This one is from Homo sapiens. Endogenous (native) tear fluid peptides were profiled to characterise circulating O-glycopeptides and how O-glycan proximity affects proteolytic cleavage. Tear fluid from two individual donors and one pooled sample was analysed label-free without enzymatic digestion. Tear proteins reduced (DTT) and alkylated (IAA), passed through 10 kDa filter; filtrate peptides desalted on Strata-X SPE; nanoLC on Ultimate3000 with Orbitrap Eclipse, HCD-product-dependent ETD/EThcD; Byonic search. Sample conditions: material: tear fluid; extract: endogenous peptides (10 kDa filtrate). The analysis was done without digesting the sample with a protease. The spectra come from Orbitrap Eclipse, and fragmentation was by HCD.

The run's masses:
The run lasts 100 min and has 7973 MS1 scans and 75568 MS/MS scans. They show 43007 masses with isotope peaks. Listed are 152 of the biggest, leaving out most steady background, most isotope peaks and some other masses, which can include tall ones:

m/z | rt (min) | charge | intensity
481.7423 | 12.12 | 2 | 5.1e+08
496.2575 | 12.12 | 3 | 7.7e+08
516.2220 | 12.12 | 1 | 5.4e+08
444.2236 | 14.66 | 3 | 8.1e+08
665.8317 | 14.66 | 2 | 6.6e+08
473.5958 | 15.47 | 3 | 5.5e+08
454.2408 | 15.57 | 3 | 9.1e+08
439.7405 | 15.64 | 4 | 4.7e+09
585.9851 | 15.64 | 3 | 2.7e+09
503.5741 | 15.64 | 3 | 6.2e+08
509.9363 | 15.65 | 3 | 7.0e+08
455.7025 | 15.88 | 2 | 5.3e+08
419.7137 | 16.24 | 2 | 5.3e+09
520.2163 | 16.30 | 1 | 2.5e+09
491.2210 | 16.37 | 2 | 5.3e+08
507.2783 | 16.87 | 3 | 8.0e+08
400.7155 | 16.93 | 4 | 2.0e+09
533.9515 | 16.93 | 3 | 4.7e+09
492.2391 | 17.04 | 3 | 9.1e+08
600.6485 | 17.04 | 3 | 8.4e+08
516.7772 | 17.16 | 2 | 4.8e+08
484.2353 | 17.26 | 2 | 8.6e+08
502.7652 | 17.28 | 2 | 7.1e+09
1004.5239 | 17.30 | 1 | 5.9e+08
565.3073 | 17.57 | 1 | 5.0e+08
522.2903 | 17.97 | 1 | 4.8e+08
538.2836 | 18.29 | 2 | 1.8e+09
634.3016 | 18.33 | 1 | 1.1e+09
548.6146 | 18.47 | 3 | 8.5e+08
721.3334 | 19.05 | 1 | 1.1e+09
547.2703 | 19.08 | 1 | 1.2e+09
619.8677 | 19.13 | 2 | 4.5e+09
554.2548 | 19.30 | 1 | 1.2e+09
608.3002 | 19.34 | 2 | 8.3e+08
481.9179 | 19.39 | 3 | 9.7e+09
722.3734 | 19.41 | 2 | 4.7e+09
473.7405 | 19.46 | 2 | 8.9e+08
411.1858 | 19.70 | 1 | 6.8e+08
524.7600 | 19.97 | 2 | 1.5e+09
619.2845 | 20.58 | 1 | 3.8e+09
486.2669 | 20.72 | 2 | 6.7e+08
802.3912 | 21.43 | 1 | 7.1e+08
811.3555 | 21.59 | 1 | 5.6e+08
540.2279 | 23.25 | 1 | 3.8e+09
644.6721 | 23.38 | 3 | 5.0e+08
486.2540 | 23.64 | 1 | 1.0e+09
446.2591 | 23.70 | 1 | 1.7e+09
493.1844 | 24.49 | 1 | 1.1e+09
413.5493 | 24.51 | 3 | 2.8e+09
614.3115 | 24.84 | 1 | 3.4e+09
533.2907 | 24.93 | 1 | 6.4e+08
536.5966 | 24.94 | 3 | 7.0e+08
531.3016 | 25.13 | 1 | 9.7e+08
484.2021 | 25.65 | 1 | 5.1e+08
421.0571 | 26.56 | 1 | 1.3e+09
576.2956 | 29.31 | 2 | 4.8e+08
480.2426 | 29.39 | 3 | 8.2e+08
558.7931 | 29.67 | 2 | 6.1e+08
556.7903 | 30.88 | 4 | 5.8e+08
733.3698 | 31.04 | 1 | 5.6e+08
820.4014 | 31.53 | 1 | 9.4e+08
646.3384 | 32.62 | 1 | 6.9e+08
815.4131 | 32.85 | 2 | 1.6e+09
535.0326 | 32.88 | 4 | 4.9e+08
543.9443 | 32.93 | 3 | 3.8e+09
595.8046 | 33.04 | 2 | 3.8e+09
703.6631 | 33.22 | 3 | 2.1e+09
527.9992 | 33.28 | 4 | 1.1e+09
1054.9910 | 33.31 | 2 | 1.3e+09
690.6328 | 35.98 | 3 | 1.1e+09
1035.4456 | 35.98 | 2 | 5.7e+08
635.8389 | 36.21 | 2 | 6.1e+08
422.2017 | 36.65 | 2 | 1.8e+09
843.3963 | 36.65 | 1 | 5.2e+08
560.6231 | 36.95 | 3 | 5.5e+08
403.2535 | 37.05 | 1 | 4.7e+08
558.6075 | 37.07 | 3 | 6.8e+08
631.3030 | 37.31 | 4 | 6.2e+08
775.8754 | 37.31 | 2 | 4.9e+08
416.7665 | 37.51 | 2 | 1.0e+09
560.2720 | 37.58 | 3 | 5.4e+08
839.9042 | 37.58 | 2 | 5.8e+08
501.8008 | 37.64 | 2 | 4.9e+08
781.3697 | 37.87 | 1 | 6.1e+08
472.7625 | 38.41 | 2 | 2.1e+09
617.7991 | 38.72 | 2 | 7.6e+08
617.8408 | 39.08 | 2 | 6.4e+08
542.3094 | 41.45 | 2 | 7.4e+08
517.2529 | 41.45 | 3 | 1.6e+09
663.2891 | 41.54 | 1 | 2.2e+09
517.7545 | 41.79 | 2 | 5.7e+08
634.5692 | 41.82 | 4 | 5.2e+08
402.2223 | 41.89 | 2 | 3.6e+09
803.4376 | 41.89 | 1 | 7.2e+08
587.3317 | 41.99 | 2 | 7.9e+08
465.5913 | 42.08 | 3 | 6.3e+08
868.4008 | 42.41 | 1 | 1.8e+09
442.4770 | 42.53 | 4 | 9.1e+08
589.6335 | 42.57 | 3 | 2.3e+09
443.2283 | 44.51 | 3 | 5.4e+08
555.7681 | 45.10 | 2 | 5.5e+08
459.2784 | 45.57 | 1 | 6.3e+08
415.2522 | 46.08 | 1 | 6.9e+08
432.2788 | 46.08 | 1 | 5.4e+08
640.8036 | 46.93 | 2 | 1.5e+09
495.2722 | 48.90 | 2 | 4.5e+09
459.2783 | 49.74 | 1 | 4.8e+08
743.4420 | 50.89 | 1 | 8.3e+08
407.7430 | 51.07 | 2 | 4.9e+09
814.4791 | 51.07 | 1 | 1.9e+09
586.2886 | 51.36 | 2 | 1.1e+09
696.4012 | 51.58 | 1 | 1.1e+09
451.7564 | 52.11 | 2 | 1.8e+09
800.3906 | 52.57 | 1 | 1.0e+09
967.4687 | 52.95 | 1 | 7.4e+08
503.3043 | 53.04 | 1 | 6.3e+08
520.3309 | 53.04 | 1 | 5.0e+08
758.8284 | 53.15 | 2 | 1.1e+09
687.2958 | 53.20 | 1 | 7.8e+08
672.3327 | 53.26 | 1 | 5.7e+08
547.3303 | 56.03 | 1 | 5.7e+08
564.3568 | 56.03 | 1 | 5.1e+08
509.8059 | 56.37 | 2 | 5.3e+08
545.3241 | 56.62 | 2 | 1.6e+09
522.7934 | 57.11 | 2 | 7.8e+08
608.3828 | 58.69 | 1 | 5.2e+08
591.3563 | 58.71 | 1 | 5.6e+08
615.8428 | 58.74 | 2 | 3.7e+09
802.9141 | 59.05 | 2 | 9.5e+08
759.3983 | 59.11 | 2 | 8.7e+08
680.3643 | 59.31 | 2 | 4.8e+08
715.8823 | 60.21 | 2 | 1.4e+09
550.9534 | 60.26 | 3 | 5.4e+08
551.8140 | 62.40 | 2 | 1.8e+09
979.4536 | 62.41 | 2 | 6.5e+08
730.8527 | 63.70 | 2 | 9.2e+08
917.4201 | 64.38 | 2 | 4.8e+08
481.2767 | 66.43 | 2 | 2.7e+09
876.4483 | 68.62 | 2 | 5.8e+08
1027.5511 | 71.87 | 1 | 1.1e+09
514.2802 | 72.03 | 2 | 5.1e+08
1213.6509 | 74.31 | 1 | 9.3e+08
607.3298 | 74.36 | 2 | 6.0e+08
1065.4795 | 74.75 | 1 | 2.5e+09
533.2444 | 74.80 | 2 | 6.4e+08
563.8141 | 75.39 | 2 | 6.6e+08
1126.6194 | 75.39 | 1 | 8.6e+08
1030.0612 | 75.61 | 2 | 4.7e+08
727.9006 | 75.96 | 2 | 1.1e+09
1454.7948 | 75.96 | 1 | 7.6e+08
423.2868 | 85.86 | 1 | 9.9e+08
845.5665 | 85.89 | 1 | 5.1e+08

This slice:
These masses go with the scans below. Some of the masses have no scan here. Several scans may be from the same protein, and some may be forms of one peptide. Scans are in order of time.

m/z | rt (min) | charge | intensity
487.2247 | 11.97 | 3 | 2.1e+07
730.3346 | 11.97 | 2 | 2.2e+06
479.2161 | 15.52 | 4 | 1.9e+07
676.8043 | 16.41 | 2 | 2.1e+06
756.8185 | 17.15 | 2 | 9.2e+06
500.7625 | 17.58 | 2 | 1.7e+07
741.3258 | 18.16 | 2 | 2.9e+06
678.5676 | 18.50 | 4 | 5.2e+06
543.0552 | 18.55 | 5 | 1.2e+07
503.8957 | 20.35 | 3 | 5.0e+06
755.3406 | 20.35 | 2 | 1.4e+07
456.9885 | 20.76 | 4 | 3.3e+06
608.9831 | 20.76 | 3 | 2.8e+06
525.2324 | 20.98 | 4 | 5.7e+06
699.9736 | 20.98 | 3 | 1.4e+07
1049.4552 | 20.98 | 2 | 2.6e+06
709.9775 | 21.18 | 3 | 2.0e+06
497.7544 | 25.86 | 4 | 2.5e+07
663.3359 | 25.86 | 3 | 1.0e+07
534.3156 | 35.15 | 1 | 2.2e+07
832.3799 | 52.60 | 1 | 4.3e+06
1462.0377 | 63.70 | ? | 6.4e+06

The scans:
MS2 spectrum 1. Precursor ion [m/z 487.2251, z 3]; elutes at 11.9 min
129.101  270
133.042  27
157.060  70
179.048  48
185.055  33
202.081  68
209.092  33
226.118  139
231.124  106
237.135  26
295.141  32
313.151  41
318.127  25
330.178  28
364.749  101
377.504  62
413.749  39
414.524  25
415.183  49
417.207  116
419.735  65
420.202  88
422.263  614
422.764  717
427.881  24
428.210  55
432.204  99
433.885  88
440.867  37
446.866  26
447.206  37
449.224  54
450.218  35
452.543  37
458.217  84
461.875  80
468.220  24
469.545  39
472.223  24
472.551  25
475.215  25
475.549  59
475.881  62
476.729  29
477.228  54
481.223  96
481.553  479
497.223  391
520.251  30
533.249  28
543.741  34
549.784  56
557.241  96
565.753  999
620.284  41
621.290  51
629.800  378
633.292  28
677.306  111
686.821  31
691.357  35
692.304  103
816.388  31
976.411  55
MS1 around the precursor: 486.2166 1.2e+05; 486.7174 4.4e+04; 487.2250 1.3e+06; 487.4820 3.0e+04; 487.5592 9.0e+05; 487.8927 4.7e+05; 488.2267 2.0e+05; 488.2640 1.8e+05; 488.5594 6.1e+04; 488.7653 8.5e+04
Sequence: SNKHC(cam)RGSTPRC(cam) (near certain)
Explained peaks: imm C(cam) = 133.042 | y1 = 179.048 | b2-NH3 = 185.055 | b2 = 202.081 | b3-NH3 = 313.151 | y2-NH3 = 318.127 | b3 = 330.178 | y9^3 = 377.504 | y7^2 = 417.207 | y10^3 = 420.202 | y3 = 432.204 | b4-H2O = 449.224 | y11^3 = 458.217 | parent-H2O^3 = 481.223 | parent-NH3^3 = 481.553 | y8^2 = 497.223 | y4 = 533.249 | y9-NH3^2 = 557.241 | y9^2 = 565.753 | y5 = 620.284 | y10-NH3^2 = 621.290 | y10^2 = 629.800 | y6 = 677.306 | y11^2 = 686.821 | y7-NH3 = 816.388 | y8-NH3 = 976.411

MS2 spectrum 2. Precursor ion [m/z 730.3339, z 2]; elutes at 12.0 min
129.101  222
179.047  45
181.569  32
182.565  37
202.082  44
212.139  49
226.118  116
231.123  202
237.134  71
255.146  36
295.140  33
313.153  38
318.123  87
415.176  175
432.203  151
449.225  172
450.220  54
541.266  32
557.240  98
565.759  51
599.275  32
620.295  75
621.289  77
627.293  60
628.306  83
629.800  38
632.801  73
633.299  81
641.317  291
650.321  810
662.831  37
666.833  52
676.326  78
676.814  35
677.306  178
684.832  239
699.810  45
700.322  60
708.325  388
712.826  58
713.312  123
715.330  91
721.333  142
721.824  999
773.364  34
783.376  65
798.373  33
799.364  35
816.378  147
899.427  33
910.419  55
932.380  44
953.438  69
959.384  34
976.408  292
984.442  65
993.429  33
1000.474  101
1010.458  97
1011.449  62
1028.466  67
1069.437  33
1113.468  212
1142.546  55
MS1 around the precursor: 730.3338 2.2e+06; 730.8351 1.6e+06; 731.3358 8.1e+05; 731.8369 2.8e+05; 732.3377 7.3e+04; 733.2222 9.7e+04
Same neutral mass as scan 1, in a different charge state and at about the same time. The peaks in common include scan 1's b2, y1, y3, y6, y9^2 and y10^2.
Sequence: SNKHC(cam)RGSTPRC(cam) (near certain)
Explained peaks: y1 = 179.047 | b2 = 202.082 | b3-NH3 = 313.153 | y2-NH3 = 318.123 | y3-NH3 = 415.176 | y3 = 432.203 | b4-H2O = 449.225 | y9-NH3^2 = 557.240 | y9^2 = 565.759 | y10-NH3^2 = 621.289 | y10^2 = 629.800 | b11-NH3^2 = 632.801 | b11-NH3^2+i = 633.299 | b11^2 = 641.317 | y6 = 677.306 | parent-H2O^2 = 721.333 | parent-NH3^2 = 721.824 | b6 = 783.376 | y7-NH3 = 816.378 | y8-NH3 = 976.408 | y8 = 993.429 | a9 = 1000.474 | b9-H2O = 1010.458 | b9-NH3 = 1011.449 | b9 = 1028.466 | y9-NH3 = 1113.468

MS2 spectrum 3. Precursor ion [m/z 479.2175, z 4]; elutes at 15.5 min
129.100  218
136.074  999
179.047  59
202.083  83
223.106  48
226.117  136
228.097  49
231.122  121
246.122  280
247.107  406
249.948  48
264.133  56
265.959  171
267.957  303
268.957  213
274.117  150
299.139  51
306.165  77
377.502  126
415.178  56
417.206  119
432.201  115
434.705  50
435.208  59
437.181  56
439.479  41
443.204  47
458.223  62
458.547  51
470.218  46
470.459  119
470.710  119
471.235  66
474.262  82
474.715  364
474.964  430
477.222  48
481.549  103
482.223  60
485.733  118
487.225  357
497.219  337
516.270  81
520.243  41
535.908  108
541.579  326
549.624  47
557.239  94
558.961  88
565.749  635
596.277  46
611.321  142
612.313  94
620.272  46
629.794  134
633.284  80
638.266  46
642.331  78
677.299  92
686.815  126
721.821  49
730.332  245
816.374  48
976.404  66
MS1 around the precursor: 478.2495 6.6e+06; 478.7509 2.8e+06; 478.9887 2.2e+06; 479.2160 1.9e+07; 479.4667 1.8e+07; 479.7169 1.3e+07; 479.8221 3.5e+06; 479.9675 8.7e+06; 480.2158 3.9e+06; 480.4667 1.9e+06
Compared with scan 1, the neutral mass is about 454.19 Da heavier. The peaks in common include scan 1's y5, y6, y7^2, y8^2, y9^2, y9^3, y10^2 and y11^2.
Sequence: QYYSNKHC(cam)RGSTPRC(cam) (near certain)
Explained peaks: imm Y = 136.074 | y1 = 179.047 | int SN = 202.083 | a2 = 264.133 | b2-H2O = 274.117 | y9^3 = 377.502 | y3-NH3 = 415.178 | y7^2 = 417.206 | y3 = 432.201 | b3-H2O = 437.181 | parent-H2O^4 = 474.715 | parent-NH3^4 = 474.964 | y12^3 = 487.225 | y8^2 = 497.219 | y13^3 = 541.579 | y9-NH3^2 = 557.239 | y9^2 = 565.749 | y5 = 620.272 | y10^2 = 629.794 | y6 = 677.299 | y11^2 = 686.815 | y12-NH3^2 = 721.821 | y12^2 = 730.332 | y7-NH3 = 816.374 | y8-NH3 = 976.404

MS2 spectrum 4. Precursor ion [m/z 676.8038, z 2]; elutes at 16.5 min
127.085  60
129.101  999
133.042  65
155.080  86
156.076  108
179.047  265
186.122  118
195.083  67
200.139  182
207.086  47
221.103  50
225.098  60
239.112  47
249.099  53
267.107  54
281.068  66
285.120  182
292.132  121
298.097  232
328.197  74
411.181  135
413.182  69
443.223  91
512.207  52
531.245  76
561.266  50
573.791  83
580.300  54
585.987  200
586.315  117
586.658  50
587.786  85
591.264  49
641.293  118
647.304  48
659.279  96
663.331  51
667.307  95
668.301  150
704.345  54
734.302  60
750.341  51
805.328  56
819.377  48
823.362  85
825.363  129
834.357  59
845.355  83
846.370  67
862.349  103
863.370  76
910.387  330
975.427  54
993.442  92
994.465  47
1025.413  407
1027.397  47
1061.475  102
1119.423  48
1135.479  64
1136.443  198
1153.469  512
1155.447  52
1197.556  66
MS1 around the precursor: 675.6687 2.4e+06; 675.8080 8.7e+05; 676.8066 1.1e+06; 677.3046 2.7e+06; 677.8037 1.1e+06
Sequence: AKQDSC(cam)RSQLC(cam) (near certain)
Explained peaks: imm C(cam) = 133.042 | y1 = 179.047 | b2 = 200.139 | y2 = 292.132 | b3 = 328.197 | b4 = 443.223 | b9^2 = 531.245 | b10^2 = 587.786 | y10^2 = 641.293 | y5 = 663.331 | parent-NH3^2 = 668.301 | y6 = 823.362 | y7 = 910.387 | y8 = 1025.413 | b9 = 1061.475 | y9-H2O = 1135.479 | y9-NH3 = 1136.443 | y9 = 1153.469

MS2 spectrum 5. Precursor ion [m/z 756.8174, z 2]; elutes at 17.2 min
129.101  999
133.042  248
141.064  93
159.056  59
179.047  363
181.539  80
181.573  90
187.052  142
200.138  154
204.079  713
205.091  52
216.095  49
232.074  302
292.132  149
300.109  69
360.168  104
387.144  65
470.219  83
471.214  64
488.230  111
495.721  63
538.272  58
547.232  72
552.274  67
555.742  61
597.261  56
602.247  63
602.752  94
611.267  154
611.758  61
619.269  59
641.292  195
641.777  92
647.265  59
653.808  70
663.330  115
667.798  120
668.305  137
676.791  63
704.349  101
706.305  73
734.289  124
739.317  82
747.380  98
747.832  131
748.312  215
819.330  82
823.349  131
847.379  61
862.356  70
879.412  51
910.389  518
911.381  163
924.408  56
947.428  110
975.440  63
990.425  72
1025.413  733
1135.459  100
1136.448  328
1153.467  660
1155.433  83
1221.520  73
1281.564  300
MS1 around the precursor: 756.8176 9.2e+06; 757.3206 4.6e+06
Relative to scan 4, this peptide measures about 160.03 Da heavier. Shared peaks include that scan's y1, y2, y5, y6, y7, y8, y9 and y10^2. Shifted by that mass, divided by the ion's charge: scan 4's b2 to 360.168 (b3 here), b3 to 488.230 (b4 here), b9 to 1221.520 (b10 here), b9^2 to 611.267 (b10^2 here), b10^2 to 667.798 (b11^2 here).
Sequence: C(cam)AKQDSC(cam)RSQLC(cam) (near certain)
Explained peaks: a1 = 133.042 | y1 = 179.047 | int AK = 200.138 | a2 = 204.079 | b2 = 232.074 | y2 = 292.132 | b3 = 360.168 | b4-H2O = 470.219 | b4 = 488.230 | b9^2 = 547.232 | b10-H2O^2 = 602.247 | b10-NH3^2 = 602.752 | b10^2 = 611.267 | y10^2 = 641.292 | y5 = 663.330 | b11^2 = 667.798 | y11-NH3^2 = 668.305 | parent-NH3^2 = 748.312 | y6 = 823.349 | y7 = 910.389 | y8 = 1025.413 | y9-H2O = 1135.459 | y9-NH3 = 1136.448 | y9 = 1153.467 | b10 = 1221.520 | y10 = 1281.564

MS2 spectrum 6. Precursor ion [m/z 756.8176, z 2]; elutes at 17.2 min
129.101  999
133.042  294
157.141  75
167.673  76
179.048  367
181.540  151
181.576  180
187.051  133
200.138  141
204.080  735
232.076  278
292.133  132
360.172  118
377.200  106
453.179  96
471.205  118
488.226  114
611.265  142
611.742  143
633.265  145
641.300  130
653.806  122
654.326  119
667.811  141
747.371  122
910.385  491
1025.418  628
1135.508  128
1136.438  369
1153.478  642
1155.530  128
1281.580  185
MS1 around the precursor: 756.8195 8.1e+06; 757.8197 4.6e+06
Same precursor as scan 5 and at about the same time. Shared peaks include scan 5's b11^2, y1, y2, y7, y8, y9, y10 and y10^2.
Sequence: C(cam)AKQDSC(cam)RSQLC(cam) (near certain)
Explained peaks: a1 = 133.042 | y1 = 179.048 | a2 = 204.080 | b2 = 232.076 | y2 = 292.133 | b3 = 360.172 | b4-NH3 = 471.205 | b4 = 488.226 | b10^2 = 611.265 | y10^2 = 641.300 | b11^2 = 667.811 | y7 = 910.385 | y8 = 1025.418 | y9-NH3 = 1136.438 | y9 = 1153.478 | y10 = 1281.580

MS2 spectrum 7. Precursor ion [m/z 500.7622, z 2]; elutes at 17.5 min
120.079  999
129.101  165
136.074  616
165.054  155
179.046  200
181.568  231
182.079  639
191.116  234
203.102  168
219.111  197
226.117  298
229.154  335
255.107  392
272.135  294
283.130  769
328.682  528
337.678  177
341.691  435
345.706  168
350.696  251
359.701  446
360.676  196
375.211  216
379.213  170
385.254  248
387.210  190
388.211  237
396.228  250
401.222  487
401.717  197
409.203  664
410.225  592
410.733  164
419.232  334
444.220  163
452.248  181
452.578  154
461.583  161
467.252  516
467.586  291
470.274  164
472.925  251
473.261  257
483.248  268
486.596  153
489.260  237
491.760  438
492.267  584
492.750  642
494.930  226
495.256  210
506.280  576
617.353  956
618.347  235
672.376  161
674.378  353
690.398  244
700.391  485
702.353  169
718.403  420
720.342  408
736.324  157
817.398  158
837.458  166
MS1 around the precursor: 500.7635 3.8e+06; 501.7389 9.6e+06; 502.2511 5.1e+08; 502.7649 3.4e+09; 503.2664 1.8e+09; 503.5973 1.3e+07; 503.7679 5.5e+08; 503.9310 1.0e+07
Sequence: FARNKTTY (near certain)
Explained peaks: imm F = 120.079 | imm Y = 136.074 | y1 = 182.079 | a2 = 191.116 | b2 = 219.111 | y2 = 283.130 | b6-H2O^2 = 350.696 | b6^2 = 359.701 | b3 = 375.211 | b7-H2O^2 = 401.222 | b7-NH3^2 = 401.717 | b7^2 = 410.225 | b4 = 489.260 | parent-H2O^2 = 491.760 | b5 = 617.353 | a6 = 690.398 | b6-H2O = 700.391 | b6 = 718.403

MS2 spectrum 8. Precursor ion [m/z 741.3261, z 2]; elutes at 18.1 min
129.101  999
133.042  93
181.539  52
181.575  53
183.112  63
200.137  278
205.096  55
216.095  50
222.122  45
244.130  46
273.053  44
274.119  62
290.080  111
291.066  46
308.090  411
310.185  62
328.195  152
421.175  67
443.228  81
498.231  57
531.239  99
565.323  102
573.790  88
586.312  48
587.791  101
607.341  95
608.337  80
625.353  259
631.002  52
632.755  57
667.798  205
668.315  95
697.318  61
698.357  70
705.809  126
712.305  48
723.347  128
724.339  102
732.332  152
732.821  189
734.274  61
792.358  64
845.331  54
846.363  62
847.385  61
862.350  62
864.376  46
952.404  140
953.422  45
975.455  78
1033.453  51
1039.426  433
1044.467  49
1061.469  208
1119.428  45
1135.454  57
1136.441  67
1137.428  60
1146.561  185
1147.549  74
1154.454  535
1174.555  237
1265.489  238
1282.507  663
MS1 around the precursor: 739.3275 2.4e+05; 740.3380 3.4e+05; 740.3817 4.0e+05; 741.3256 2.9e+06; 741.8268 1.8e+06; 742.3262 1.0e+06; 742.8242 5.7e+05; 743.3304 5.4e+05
Relative to scan 4, this peptide measures about 129.04 Da heavier. Recurring here: scan 4's b2, b3, b4, b9, b9^2 and b10^2. Moved by the same mass: that scan's y1 to 308.090 (y2 here), y2 to 421.175 (y3 here), y5 to 792.358 (y6 here), y6 to 952.404 (y7 here), y7 to 1039.426 (y8 here).
Sequence: AKQDSC(cam)RSQLC(cam)E (near certain)
Explained peaks: imm C(cam) = 133.042 | b2-NH3 = 183.112 | b2 = 200.137 | int LC(cam) = 274.119 | y2-H2O = 290.080 | y2 = 308.090 | b3-H2O = 310.185 | b3 = 328.195 | y3 = 421.175 | b4 = 443.228 | b9^2 = 531.239 | b10^2 = 587.791 | y10-H2O^2 = 632.755 | b11^2 = 667.798 | y11^2 = 705.809 | parent-H2O^2 = 732.332 | parent-NH3^2 = 732.821 | y6 = 792.358 | y7 = 952.404 | y8 = 1039.426 | b9-NH3 = 1044.467 | b9 = 1061.469 | y9-H2O = 1136.441 | y9-NH3 = 1137.428 | a10 = 1146.561 | y9 = 1154.454 | b10 = 1174.555 | y10-NH3 = 1265.489 | y10 = 1282.507

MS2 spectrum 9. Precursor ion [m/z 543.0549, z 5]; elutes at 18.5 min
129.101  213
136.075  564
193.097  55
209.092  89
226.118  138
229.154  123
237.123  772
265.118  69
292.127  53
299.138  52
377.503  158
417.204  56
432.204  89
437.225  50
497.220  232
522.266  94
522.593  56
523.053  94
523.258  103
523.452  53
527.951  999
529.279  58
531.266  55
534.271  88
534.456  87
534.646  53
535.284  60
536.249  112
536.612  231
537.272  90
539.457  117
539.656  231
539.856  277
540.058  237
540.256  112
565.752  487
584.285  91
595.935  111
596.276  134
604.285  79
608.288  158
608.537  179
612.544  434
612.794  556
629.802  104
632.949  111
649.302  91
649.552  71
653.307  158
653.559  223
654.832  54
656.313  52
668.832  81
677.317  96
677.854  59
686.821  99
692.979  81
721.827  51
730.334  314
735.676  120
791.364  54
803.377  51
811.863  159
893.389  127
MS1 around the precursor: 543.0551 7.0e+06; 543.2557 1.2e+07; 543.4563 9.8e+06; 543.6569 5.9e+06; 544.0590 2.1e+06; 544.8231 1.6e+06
Against scan 3, the neutral mass is about 797.40 Da heavier. The peaks in common include that scan's y3, y7^2, y8^2, y9^2, y9^3, y10^2, y11^2 and y12^2.
Sequence: TYNKKYQYYSNKHC(cam)RGSTPRC(cam) (near certain)
Explained peaks: imm Y = 136.075 | a2 = 237.123 | b2 = 265.118 | y9^3 = 377.503 | y7^2 = 417.204 | y3 = 432.204 | y8^2 = 497.220 | parent-H2O^5 = 539.457 | parent-NH3^5 = 539.656 | parent-NH3^5+i = 539.856 | parent-NH3^5+2i = 540.058 | parent-NH3^5+3i = 540.256 | y9^2 = 565.752 | y14^3 = 595.935 | y10^2 = 629.802 | y11^2 = 686.821 | y16^3 = 692.979 | y12-NH3^2 = 721.827 | y12^2 = 730.334 | y17^3 = 735.676 | y13^2 = 811.863 | y14^2 = 893.389

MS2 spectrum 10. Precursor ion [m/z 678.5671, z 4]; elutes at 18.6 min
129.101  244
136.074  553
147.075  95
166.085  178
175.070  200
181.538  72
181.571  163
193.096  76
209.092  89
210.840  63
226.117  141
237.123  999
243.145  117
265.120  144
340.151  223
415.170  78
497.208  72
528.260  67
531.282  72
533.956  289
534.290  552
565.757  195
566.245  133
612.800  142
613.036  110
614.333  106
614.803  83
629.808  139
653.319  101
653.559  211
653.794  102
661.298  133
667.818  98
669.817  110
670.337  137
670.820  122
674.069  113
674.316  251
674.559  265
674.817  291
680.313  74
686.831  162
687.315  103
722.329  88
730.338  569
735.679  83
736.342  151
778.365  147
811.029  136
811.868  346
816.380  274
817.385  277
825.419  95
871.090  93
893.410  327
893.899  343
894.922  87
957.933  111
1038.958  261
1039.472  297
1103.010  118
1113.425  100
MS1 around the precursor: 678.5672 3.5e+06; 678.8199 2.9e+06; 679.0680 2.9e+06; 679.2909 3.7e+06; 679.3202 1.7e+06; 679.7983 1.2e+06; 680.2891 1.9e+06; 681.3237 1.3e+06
Same neutral mass as scan 9, at another charge and at about the same time. Shared peaks include scan 9's b2, y9^2, y10^2, y11^2, y12^2, y13^2 and y17^3.
Sequence: TYNKKYQYYSNKHC(cam)RGSTPRC(cam) (near certain)
Explained peaks: imm Y = 136.074 | a2 = 237.123 | int NK = 243.145 | b2 = 265.120 | y3-NH3 = 415.170 | y9^2 = 565.757 | y10^2 = 629.808 | parent-H2O^4 = 674.069 | parent-NH3^4 = 674.316 | y11^2 = 686.831 | y12^2 = 730.338 | y17^3 = 735.679 | y18^3 = 778.365 | y13^2 = 811.868 | y19^3 = 816.380 | y14^2 = 893.410 | y16^2 = 1038.958 | y17^2 = 1103.010

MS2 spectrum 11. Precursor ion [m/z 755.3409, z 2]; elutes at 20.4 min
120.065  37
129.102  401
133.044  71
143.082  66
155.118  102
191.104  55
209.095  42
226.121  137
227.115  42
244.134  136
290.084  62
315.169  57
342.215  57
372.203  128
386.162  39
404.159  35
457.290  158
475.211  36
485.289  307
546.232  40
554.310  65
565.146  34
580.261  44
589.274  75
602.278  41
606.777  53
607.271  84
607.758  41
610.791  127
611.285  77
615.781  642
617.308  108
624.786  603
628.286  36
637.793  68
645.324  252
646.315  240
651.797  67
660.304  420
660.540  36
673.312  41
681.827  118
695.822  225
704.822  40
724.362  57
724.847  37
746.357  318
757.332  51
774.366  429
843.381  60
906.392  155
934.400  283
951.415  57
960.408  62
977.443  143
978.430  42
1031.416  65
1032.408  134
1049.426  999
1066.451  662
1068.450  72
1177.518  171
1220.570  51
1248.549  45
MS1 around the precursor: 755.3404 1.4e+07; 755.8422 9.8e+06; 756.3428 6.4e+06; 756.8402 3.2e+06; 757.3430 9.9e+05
Sequence: RSQLC(cam)EC(cam)DKAAAT (near certain)
Explained peaks: y1 = 120.065 | imm C(cam) = 133.044 | int AA = 143.082 | y2 = 191.104 | b2-NH3 = 227.115 | y3-H2O = 244.134 | int C(cam)E = 290.084 | y4-H2O = 315.169 | int KAAA = 342.215 | b3 = 372.203 | a4 = 457.290 | b4 = 485.289 | int C(cam)EC(cam)D = 565.146 | b9-H2O^2 = 580.261 | b10-H2O^2 = 615.781 | b10^2 = 624.786 | b5 = 645.324 | b11-NH3^2 = 651.797 | b11^2 = 660.304 | b12^2 = 695.822 | b6-NH3 = 757.332 | b6 = 774.366 | b7 = 934.400 | b8-H2O = 1031.416 | b8-NH3 = 1032.408 | b8 = 1049.426 | b9 = 1177.518 | a10 = 1220.570 | b10 = 1248.549

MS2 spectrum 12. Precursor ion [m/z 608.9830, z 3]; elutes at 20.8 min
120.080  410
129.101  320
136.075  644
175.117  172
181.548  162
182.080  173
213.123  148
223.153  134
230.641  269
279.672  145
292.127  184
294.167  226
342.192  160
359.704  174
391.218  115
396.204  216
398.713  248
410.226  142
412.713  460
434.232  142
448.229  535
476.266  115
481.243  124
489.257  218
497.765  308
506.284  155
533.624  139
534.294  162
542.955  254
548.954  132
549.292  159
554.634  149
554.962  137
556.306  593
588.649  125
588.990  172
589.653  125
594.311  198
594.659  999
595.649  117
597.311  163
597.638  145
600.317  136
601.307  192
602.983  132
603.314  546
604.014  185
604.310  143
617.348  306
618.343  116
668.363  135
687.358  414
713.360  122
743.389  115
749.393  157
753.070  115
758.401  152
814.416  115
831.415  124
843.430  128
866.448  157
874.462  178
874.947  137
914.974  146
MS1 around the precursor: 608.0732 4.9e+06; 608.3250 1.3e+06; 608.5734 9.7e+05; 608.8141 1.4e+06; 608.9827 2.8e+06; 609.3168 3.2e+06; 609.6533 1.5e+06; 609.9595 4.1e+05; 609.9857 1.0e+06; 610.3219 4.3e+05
Compared with scan 7, the neutral mass is about 824.42 Da heavier. Recurring here: that scan's b4, b5, b6^2, b7^2 and y1.
Sequence: FARNKTTYNKKYQY (near certain)
Explained peaks: imm F = 120.080 | imm Y = 136.075 | y1 = 182.080 | y2-H2O = 292.127 | b6^2 = 359.704 | b7^2 = 410.226 | b4 = 489.257 | b5-NH3 = 600.317 | parent-H2O^3 = 602.983 | parent-NH3^3 = 603.314 | b10-NH3^2 = 604.310 | b5 = 617.348 | b11-NH3^2 = 668.363 | b12-H2O^2 = 749.393 | b12^2 = 758.401 | y6 = 843.430

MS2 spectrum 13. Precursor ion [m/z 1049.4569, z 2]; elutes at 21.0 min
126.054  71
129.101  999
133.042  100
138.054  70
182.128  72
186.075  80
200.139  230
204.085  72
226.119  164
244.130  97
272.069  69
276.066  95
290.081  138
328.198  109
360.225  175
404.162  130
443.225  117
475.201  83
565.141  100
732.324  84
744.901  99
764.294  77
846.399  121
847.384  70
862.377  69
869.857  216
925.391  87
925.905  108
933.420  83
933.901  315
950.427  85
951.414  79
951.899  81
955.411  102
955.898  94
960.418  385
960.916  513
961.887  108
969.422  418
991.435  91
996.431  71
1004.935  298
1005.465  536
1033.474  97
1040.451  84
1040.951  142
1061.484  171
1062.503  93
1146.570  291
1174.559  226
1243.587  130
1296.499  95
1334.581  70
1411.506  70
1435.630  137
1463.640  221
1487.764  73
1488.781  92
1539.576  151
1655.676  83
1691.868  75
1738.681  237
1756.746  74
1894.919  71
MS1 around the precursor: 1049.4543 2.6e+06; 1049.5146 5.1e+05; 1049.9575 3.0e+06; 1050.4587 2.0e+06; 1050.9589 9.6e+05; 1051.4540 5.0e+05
Against scan 8, this peptide measures about 616.26 Da heavier. Recurring here: scan 8's b2, b3, b4, b9 and b10. Moved by the same mass: that scan's y8 to 1655.676 (y14 here).
Sequence: AKQDSC(cam)RSQLC(cam)EC(cam)DKAAA (near certain)
Explained peaks: imm C(cam) = 133.042 | b2-H2O = 182.128 | b2 = 200.139 | int DK = 244.130 | int C(cam)E-H2O = 272.069 | int C(cam)D = 276.066 | int C(cam)E = 290.081 | b3 = 328.198 | y4 = 360.225 | int C(cam)DK = 404.162 | b4 = 443.225 | int C(cam)DKA = 475.201 | int C(cam)EC(cam)D = 565.141 | b12^2 = 732.324 | b7 = 846.399 | b14^2 = 869.857 | b15-NH3^2 = 925.391 | b8 = 933.420 | b15^2 = 933.901 | b16-H2O^2 = 960.418 | b16-NH3^2 = 960.916 | b16^2 = 969.422 | b17-NH3^2 = 996.431 | b17^2 = 1004.935 | parent-H2O^2 = 1040.451 | parent-NH3^2 = 1040.951 | b9 = 1061.484 | a10 = 1146.570 | b10 = 1174.559 | b11 = 1334.581 | b12 = 1463.640 | y14 = 1655.676 | b14 = 1738.681

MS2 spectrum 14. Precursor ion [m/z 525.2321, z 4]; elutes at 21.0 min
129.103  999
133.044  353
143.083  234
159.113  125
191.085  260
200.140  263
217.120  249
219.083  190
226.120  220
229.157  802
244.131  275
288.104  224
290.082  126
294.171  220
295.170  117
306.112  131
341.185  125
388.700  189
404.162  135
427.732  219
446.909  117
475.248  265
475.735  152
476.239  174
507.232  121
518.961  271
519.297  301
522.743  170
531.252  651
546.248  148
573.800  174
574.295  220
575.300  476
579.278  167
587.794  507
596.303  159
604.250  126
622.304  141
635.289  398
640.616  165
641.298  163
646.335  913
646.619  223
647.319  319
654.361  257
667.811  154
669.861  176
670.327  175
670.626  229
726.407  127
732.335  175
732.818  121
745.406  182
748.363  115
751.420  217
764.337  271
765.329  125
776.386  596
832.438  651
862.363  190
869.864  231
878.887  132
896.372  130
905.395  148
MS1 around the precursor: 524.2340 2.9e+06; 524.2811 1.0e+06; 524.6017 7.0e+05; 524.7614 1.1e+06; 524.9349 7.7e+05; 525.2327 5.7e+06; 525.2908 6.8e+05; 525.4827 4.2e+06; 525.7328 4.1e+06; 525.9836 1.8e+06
Same neutral mass as scan 13, in a different charge state and at about the same time. Recurring here: that scan's b2, b12^2 and b14^2.
Sequence: AKQDSC(cam)RSQLC(cam)EC(cam)DKAAA (very likely)
Explained peaks: imm C(cam) = 133.044 | y2-H2O = 143.083 | b2 = 200.140 | b9-NH3^2 = 522.743 | b9^2 = 531.252 | b10-NH3^2 = 579.278 | b10^2 = 587.794 | y6 = 635.289 | b16^3 = 646.619 | b11^2 = 667.811 | b12^2 = 732.335 | y7 = 764.337 | b14^2 = 869.864

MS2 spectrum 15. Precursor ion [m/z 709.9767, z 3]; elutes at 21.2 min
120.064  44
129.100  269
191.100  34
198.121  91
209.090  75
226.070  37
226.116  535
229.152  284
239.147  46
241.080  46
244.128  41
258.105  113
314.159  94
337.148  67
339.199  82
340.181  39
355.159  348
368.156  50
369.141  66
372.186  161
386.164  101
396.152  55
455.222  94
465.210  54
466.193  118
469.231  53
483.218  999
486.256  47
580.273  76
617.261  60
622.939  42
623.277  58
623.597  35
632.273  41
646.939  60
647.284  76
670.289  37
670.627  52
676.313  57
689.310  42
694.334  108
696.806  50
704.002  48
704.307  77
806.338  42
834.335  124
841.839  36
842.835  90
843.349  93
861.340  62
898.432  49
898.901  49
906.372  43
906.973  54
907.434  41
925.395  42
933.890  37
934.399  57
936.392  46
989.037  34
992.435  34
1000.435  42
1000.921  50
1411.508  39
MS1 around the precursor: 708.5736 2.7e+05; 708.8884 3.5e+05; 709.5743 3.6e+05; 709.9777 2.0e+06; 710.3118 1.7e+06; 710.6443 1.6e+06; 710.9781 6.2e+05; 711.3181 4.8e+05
Compared with scan 11, the neutral mass is about 618.24 Da heavier. Shared peaks include that scan's y1 and y2. Shifted by that mass, divided by the ion's charge: scan 11's b10^2 to 933.890 (b15^2 here).
Sequence: KQDSC(cam)RSQLC(cam)EC(cam)DKAAAT (near certain)
Explained peaks: y1 = 120.064 | y2 = 191.100 | b2-H2O = 239.147 | y3-H2O = 244.128 | b3-NH3 = 355.159 | b3 = 372.186 | b10-H2O^2 = 623.277 | b10^2 = 632.273 | b11^2 = 696.806 | parent-NH3^3 = 704.307 | b13^2 = 834.335 | b15-NH3^2 = 925.395 | b15^2 = 933.890 | b15^2+i = 934.399 | y16^2 = 936.392 | y17^2 = 1000.435

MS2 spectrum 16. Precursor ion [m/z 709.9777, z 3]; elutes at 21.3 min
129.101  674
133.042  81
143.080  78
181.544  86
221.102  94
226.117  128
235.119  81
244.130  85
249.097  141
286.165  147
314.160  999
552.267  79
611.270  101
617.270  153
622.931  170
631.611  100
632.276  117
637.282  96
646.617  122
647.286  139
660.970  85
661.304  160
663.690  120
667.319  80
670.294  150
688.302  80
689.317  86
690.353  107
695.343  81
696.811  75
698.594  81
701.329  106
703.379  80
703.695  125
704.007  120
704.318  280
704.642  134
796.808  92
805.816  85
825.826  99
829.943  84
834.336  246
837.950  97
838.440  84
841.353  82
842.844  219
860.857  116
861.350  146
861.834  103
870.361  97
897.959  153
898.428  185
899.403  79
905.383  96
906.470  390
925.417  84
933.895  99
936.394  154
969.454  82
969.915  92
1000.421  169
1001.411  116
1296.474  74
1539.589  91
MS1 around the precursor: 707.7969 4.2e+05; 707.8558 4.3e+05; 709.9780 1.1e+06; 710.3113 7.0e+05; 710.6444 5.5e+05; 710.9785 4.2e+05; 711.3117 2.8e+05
Same precursor as scan 15 and at about the same time. The peaks in common include that scan's b10^2, b11^2, b13^2, b15^2, y16^2 and y17^2.
Sequence: KQDSC(cam)RSQLC(cam)EC(cam)DKAAAT (very likely)
Explained peaks: imm C(cam) = 133.042 | y3-H2O = 244.130 | b9^2 = 552.267 | b10^2 = 632.276 | b11-NH3^2 = 688.302 | b11^2 = 696.811 | b13-NH3^2 = 825.826 | b13^2 = 834.336 | y15-NH3^2 = 870.361 | b15^2 = 933.895 | y16^2 = 936.394 | y17^2 = 1000.421

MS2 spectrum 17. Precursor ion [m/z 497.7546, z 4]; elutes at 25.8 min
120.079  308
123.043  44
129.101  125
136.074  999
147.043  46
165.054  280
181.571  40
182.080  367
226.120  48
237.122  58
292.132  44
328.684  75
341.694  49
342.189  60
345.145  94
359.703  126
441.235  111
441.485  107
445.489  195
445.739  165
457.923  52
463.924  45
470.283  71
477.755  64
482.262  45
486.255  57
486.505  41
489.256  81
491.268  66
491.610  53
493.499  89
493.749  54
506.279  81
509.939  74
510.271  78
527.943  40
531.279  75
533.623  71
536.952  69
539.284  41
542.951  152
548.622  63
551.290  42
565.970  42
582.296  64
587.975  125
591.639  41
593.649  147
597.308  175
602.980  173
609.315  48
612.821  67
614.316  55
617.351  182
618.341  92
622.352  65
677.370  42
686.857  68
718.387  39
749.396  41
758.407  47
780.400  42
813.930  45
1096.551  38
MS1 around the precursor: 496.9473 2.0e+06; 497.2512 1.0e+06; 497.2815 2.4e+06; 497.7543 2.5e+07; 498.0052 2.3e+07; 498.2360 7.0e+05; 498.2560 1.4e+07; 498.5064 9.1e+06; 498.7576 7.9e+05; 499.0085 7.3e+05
Against scan 12, this peptide measures about 163.06 Da heavier. Shared peaks include that scan's b4, b5, b6^2, b12^2 and y1.
Sequence: FARNKTTYNKKYQYY (near certain)
Explained peaks: imm F = 120.079 | imm Y = 136.074 | y1 = 182.080 | int ARN = 342.189 | y2 = 345.145 | b6^2 = 359.703 | int ARNK = 470.283 | b4 = 489.256 | parent-NH3^4 = 493.499 | parent-NH3^4+i = 493.749 | b13^3 = 548.622 | b14^3 = 602.980 | b10^2 = 612.821 | y14^3 = 614.316 | b5 = 617.351 | b12-H2O^2 = 749.396 | b12^2 = 758.407 | b13-NH3^2 = 813.930 | b9 = 1096.551

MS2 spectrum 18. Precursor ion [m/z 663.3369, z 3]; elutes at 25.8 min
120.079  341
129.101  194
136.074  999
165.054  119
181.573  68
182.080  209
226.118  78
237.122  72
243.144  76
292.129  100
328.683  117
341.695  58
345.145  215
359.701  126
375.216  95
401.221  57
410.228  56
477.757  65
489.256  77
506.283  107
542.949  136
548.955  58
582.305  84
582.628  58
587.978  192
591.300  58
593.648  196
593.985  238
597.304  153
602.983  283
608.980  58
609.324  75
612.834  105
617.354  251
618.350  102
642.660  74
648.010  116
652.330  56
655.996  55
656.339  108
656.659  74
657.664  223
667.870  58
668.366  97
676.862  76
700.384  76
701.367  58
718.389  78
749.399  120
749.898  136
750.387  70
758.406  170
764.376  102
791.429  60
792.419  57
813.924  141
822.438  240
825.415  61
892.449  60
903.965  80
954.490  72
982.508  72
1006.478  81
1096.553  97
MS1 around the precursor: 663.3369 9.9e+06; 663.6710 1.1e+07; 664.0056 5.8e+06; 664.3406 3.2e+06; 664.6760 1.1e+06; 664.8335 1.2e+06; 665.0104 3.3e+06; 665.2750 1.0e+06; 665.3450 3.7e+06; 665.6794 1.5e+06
Same neutral mass as scan 17, in a different charge state and at about the same time. The peaks in common include that scan's b4, b5, b6^2, b9, b10^2, b12^2, y1 and y2.
Sequence: FARNKTTYNKKYQYY (near certain)
Explained peaks: imm F = 120.079 | imm Y = 136.074 | y1 = 182.080 | int NK = 243.144 | int YQ = 292.129 | y2 = 345.145 | b6^2 = 359.701 | b3 = 375.216 | b7-H2O^2 = 401.221 | b7^2 = 410.228 | b4 = 489.256 | b10^2 = 612.834 | b5 = 617.354 | parent-NH3^3 = 657.664 | b11-H2O^2 = 667.870 | b11-NH3^2 = 668.366 | b11^2 = 676.862 | b6-H2O = 700.384 | b6-NH3 = 701.367 | b6 = 718.389 | b12-H2O^2 = 749.399 | b12-NH3^2 = 749.898 | y11^2 = 750.387 | b12^2 = 758.406 | y5 = 764.376 | b13-NH3^2 = 813.924 | b13^2 = 822.438 | y6 = 892.449 | b14^2 = 903.965 | b8 = 982.508 | b9 = 1096.553

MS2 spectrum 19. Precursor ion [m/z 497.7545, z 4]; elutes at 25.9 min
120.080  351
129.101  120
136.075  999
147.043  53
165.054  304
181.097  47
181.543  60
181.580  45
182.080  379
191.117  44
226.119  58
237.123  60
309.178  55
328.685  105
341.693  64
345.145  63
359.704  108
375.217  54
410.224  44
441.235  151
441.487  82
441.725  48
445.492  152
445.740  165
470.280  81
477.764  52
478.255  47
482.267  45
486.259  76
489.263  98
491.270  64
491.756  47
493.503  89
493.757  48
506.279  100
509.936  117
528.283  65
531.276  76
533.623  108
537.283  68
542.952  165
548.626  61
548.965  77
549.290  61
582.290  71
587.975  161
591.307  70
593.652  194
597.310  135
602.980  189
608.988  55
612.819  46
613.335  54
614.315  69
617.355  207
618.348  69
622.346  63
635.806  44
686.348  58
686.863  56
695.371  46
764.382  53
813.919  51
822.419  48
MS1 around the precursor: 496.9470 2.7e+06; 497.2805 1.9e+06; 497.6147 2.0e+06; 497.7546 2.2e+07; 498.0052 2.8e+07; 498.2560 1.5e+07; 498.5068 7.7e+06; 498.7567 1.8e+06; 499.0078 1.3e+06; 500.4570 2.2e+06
Same neutral mass as scan 18, at another charge and at about the same time. The peaks in common include scan 18's b3, b4, b5, b6^2, b7^2, b10^2, y1 and y2.
Sequence: FARNKTTYNKKYQYY (near certain)
Explained peaks: imm F = 120.080 | imm Y = 136.075 | y1 = 182.080 | a2 = 191.117 | b5^2 = 309.178 | y2 = 345.145 | b6^2 = 359.704 | b3 = 375.217 | b7^2 = 410.224 | int ARNK = 470.280 | b4 = 489.263 | b8^2 = 491.756 | parent-NH3^4 = 493.503 | parent-NH3^4+i = 493.757 | b13^3 = 548.626 | b13^3+i = 548.965 | b14^3 = 602.980 | b10^2 = 612.819 | y14^3 = 614.315 | b5 = 617.355 | y9^2 = 635.806 | b13-NH3^2 = 813.919

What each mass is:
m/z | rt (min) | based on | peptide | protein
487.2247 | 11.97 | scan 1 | SNKHC(cam)RGSTPRC(cam) | PLA2G2A
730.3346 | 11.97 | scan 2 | SNKHC(cam)RGSTPRC(cam) | PLA2G2A
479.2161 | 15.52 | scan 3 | QYYSNKHC(cam)RGSTPRC(cam) | PLA2G2A
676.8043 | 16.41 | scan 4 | AKQDSC(cam)RSQLC(cam) | PLA2G2A
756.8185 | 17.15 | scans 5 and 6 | C(cam)AKQDSC(cam)RSQLC(cam) | PLA2G2A
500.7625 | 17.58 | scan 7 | FARNKTTY | PLA2G2A
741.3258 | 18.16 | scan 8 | AKQDSC(cam)RSQLC(cam)E | PLA2G2A
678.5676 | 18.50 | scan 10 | TYNKKYQYYSNKHC(cam)RGSTPRC(cam) | PLA2G2A
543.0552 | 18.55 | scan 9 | TYNKKYQYYSNKHC(cam)RGSTPRC(cam) | PLA2G2A
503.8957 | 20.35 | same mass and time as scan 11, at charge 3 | RSQLC(cam)EC(cam)DKAAAT | PLA2G2A
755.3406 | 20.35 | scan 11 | RSQLC(cam)EC(cam)DKAAAT | PLA2G2A
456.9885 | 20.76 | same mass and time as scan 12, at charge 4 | FARNKTTYNKKYQY | PLA2G2A
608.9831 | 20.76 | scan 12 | FARNKTTYNKKYQY | PLA2G2A
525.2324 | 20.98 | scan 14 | AKQDSC(cam)RSQLC(cam)EC(cam)DKAAA | PLA2G2A
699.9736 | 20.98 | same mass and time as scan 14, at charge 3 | AKQDSC(cam)RSQLC(cam)EC(cam)DKAAA | PLA2G2A
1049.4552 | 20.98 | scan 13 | AKQDSC(cam)RSQLC(cam)EC(cam)DKAAA | PLA2G2A
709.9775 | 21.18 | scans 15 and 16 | KQDSC(cam)RSQLC(cam)EC(cam)DKAAAT | PLA2G2A
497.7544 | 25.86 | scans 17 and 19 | FARNKTTYNKKYQYY | PLA2G2A
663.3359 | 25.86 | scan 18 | FARNKTTYNKKYQYY | PLA2G2A
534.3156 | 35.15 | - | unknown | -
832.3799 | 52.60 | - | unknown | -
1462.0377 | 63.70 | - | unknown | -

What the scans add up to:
- Scans 1, 2, 3, 4, 5, 6, 7, 8, 9, 10, 11, 12, 13, 14, 15, 16, 17, 18 and 19: 12 peptides of Phospholipase A2, membrane associated (PLA2G2A, P14555). These scans cover residues 97-116 and 118-144 of its 144 residues.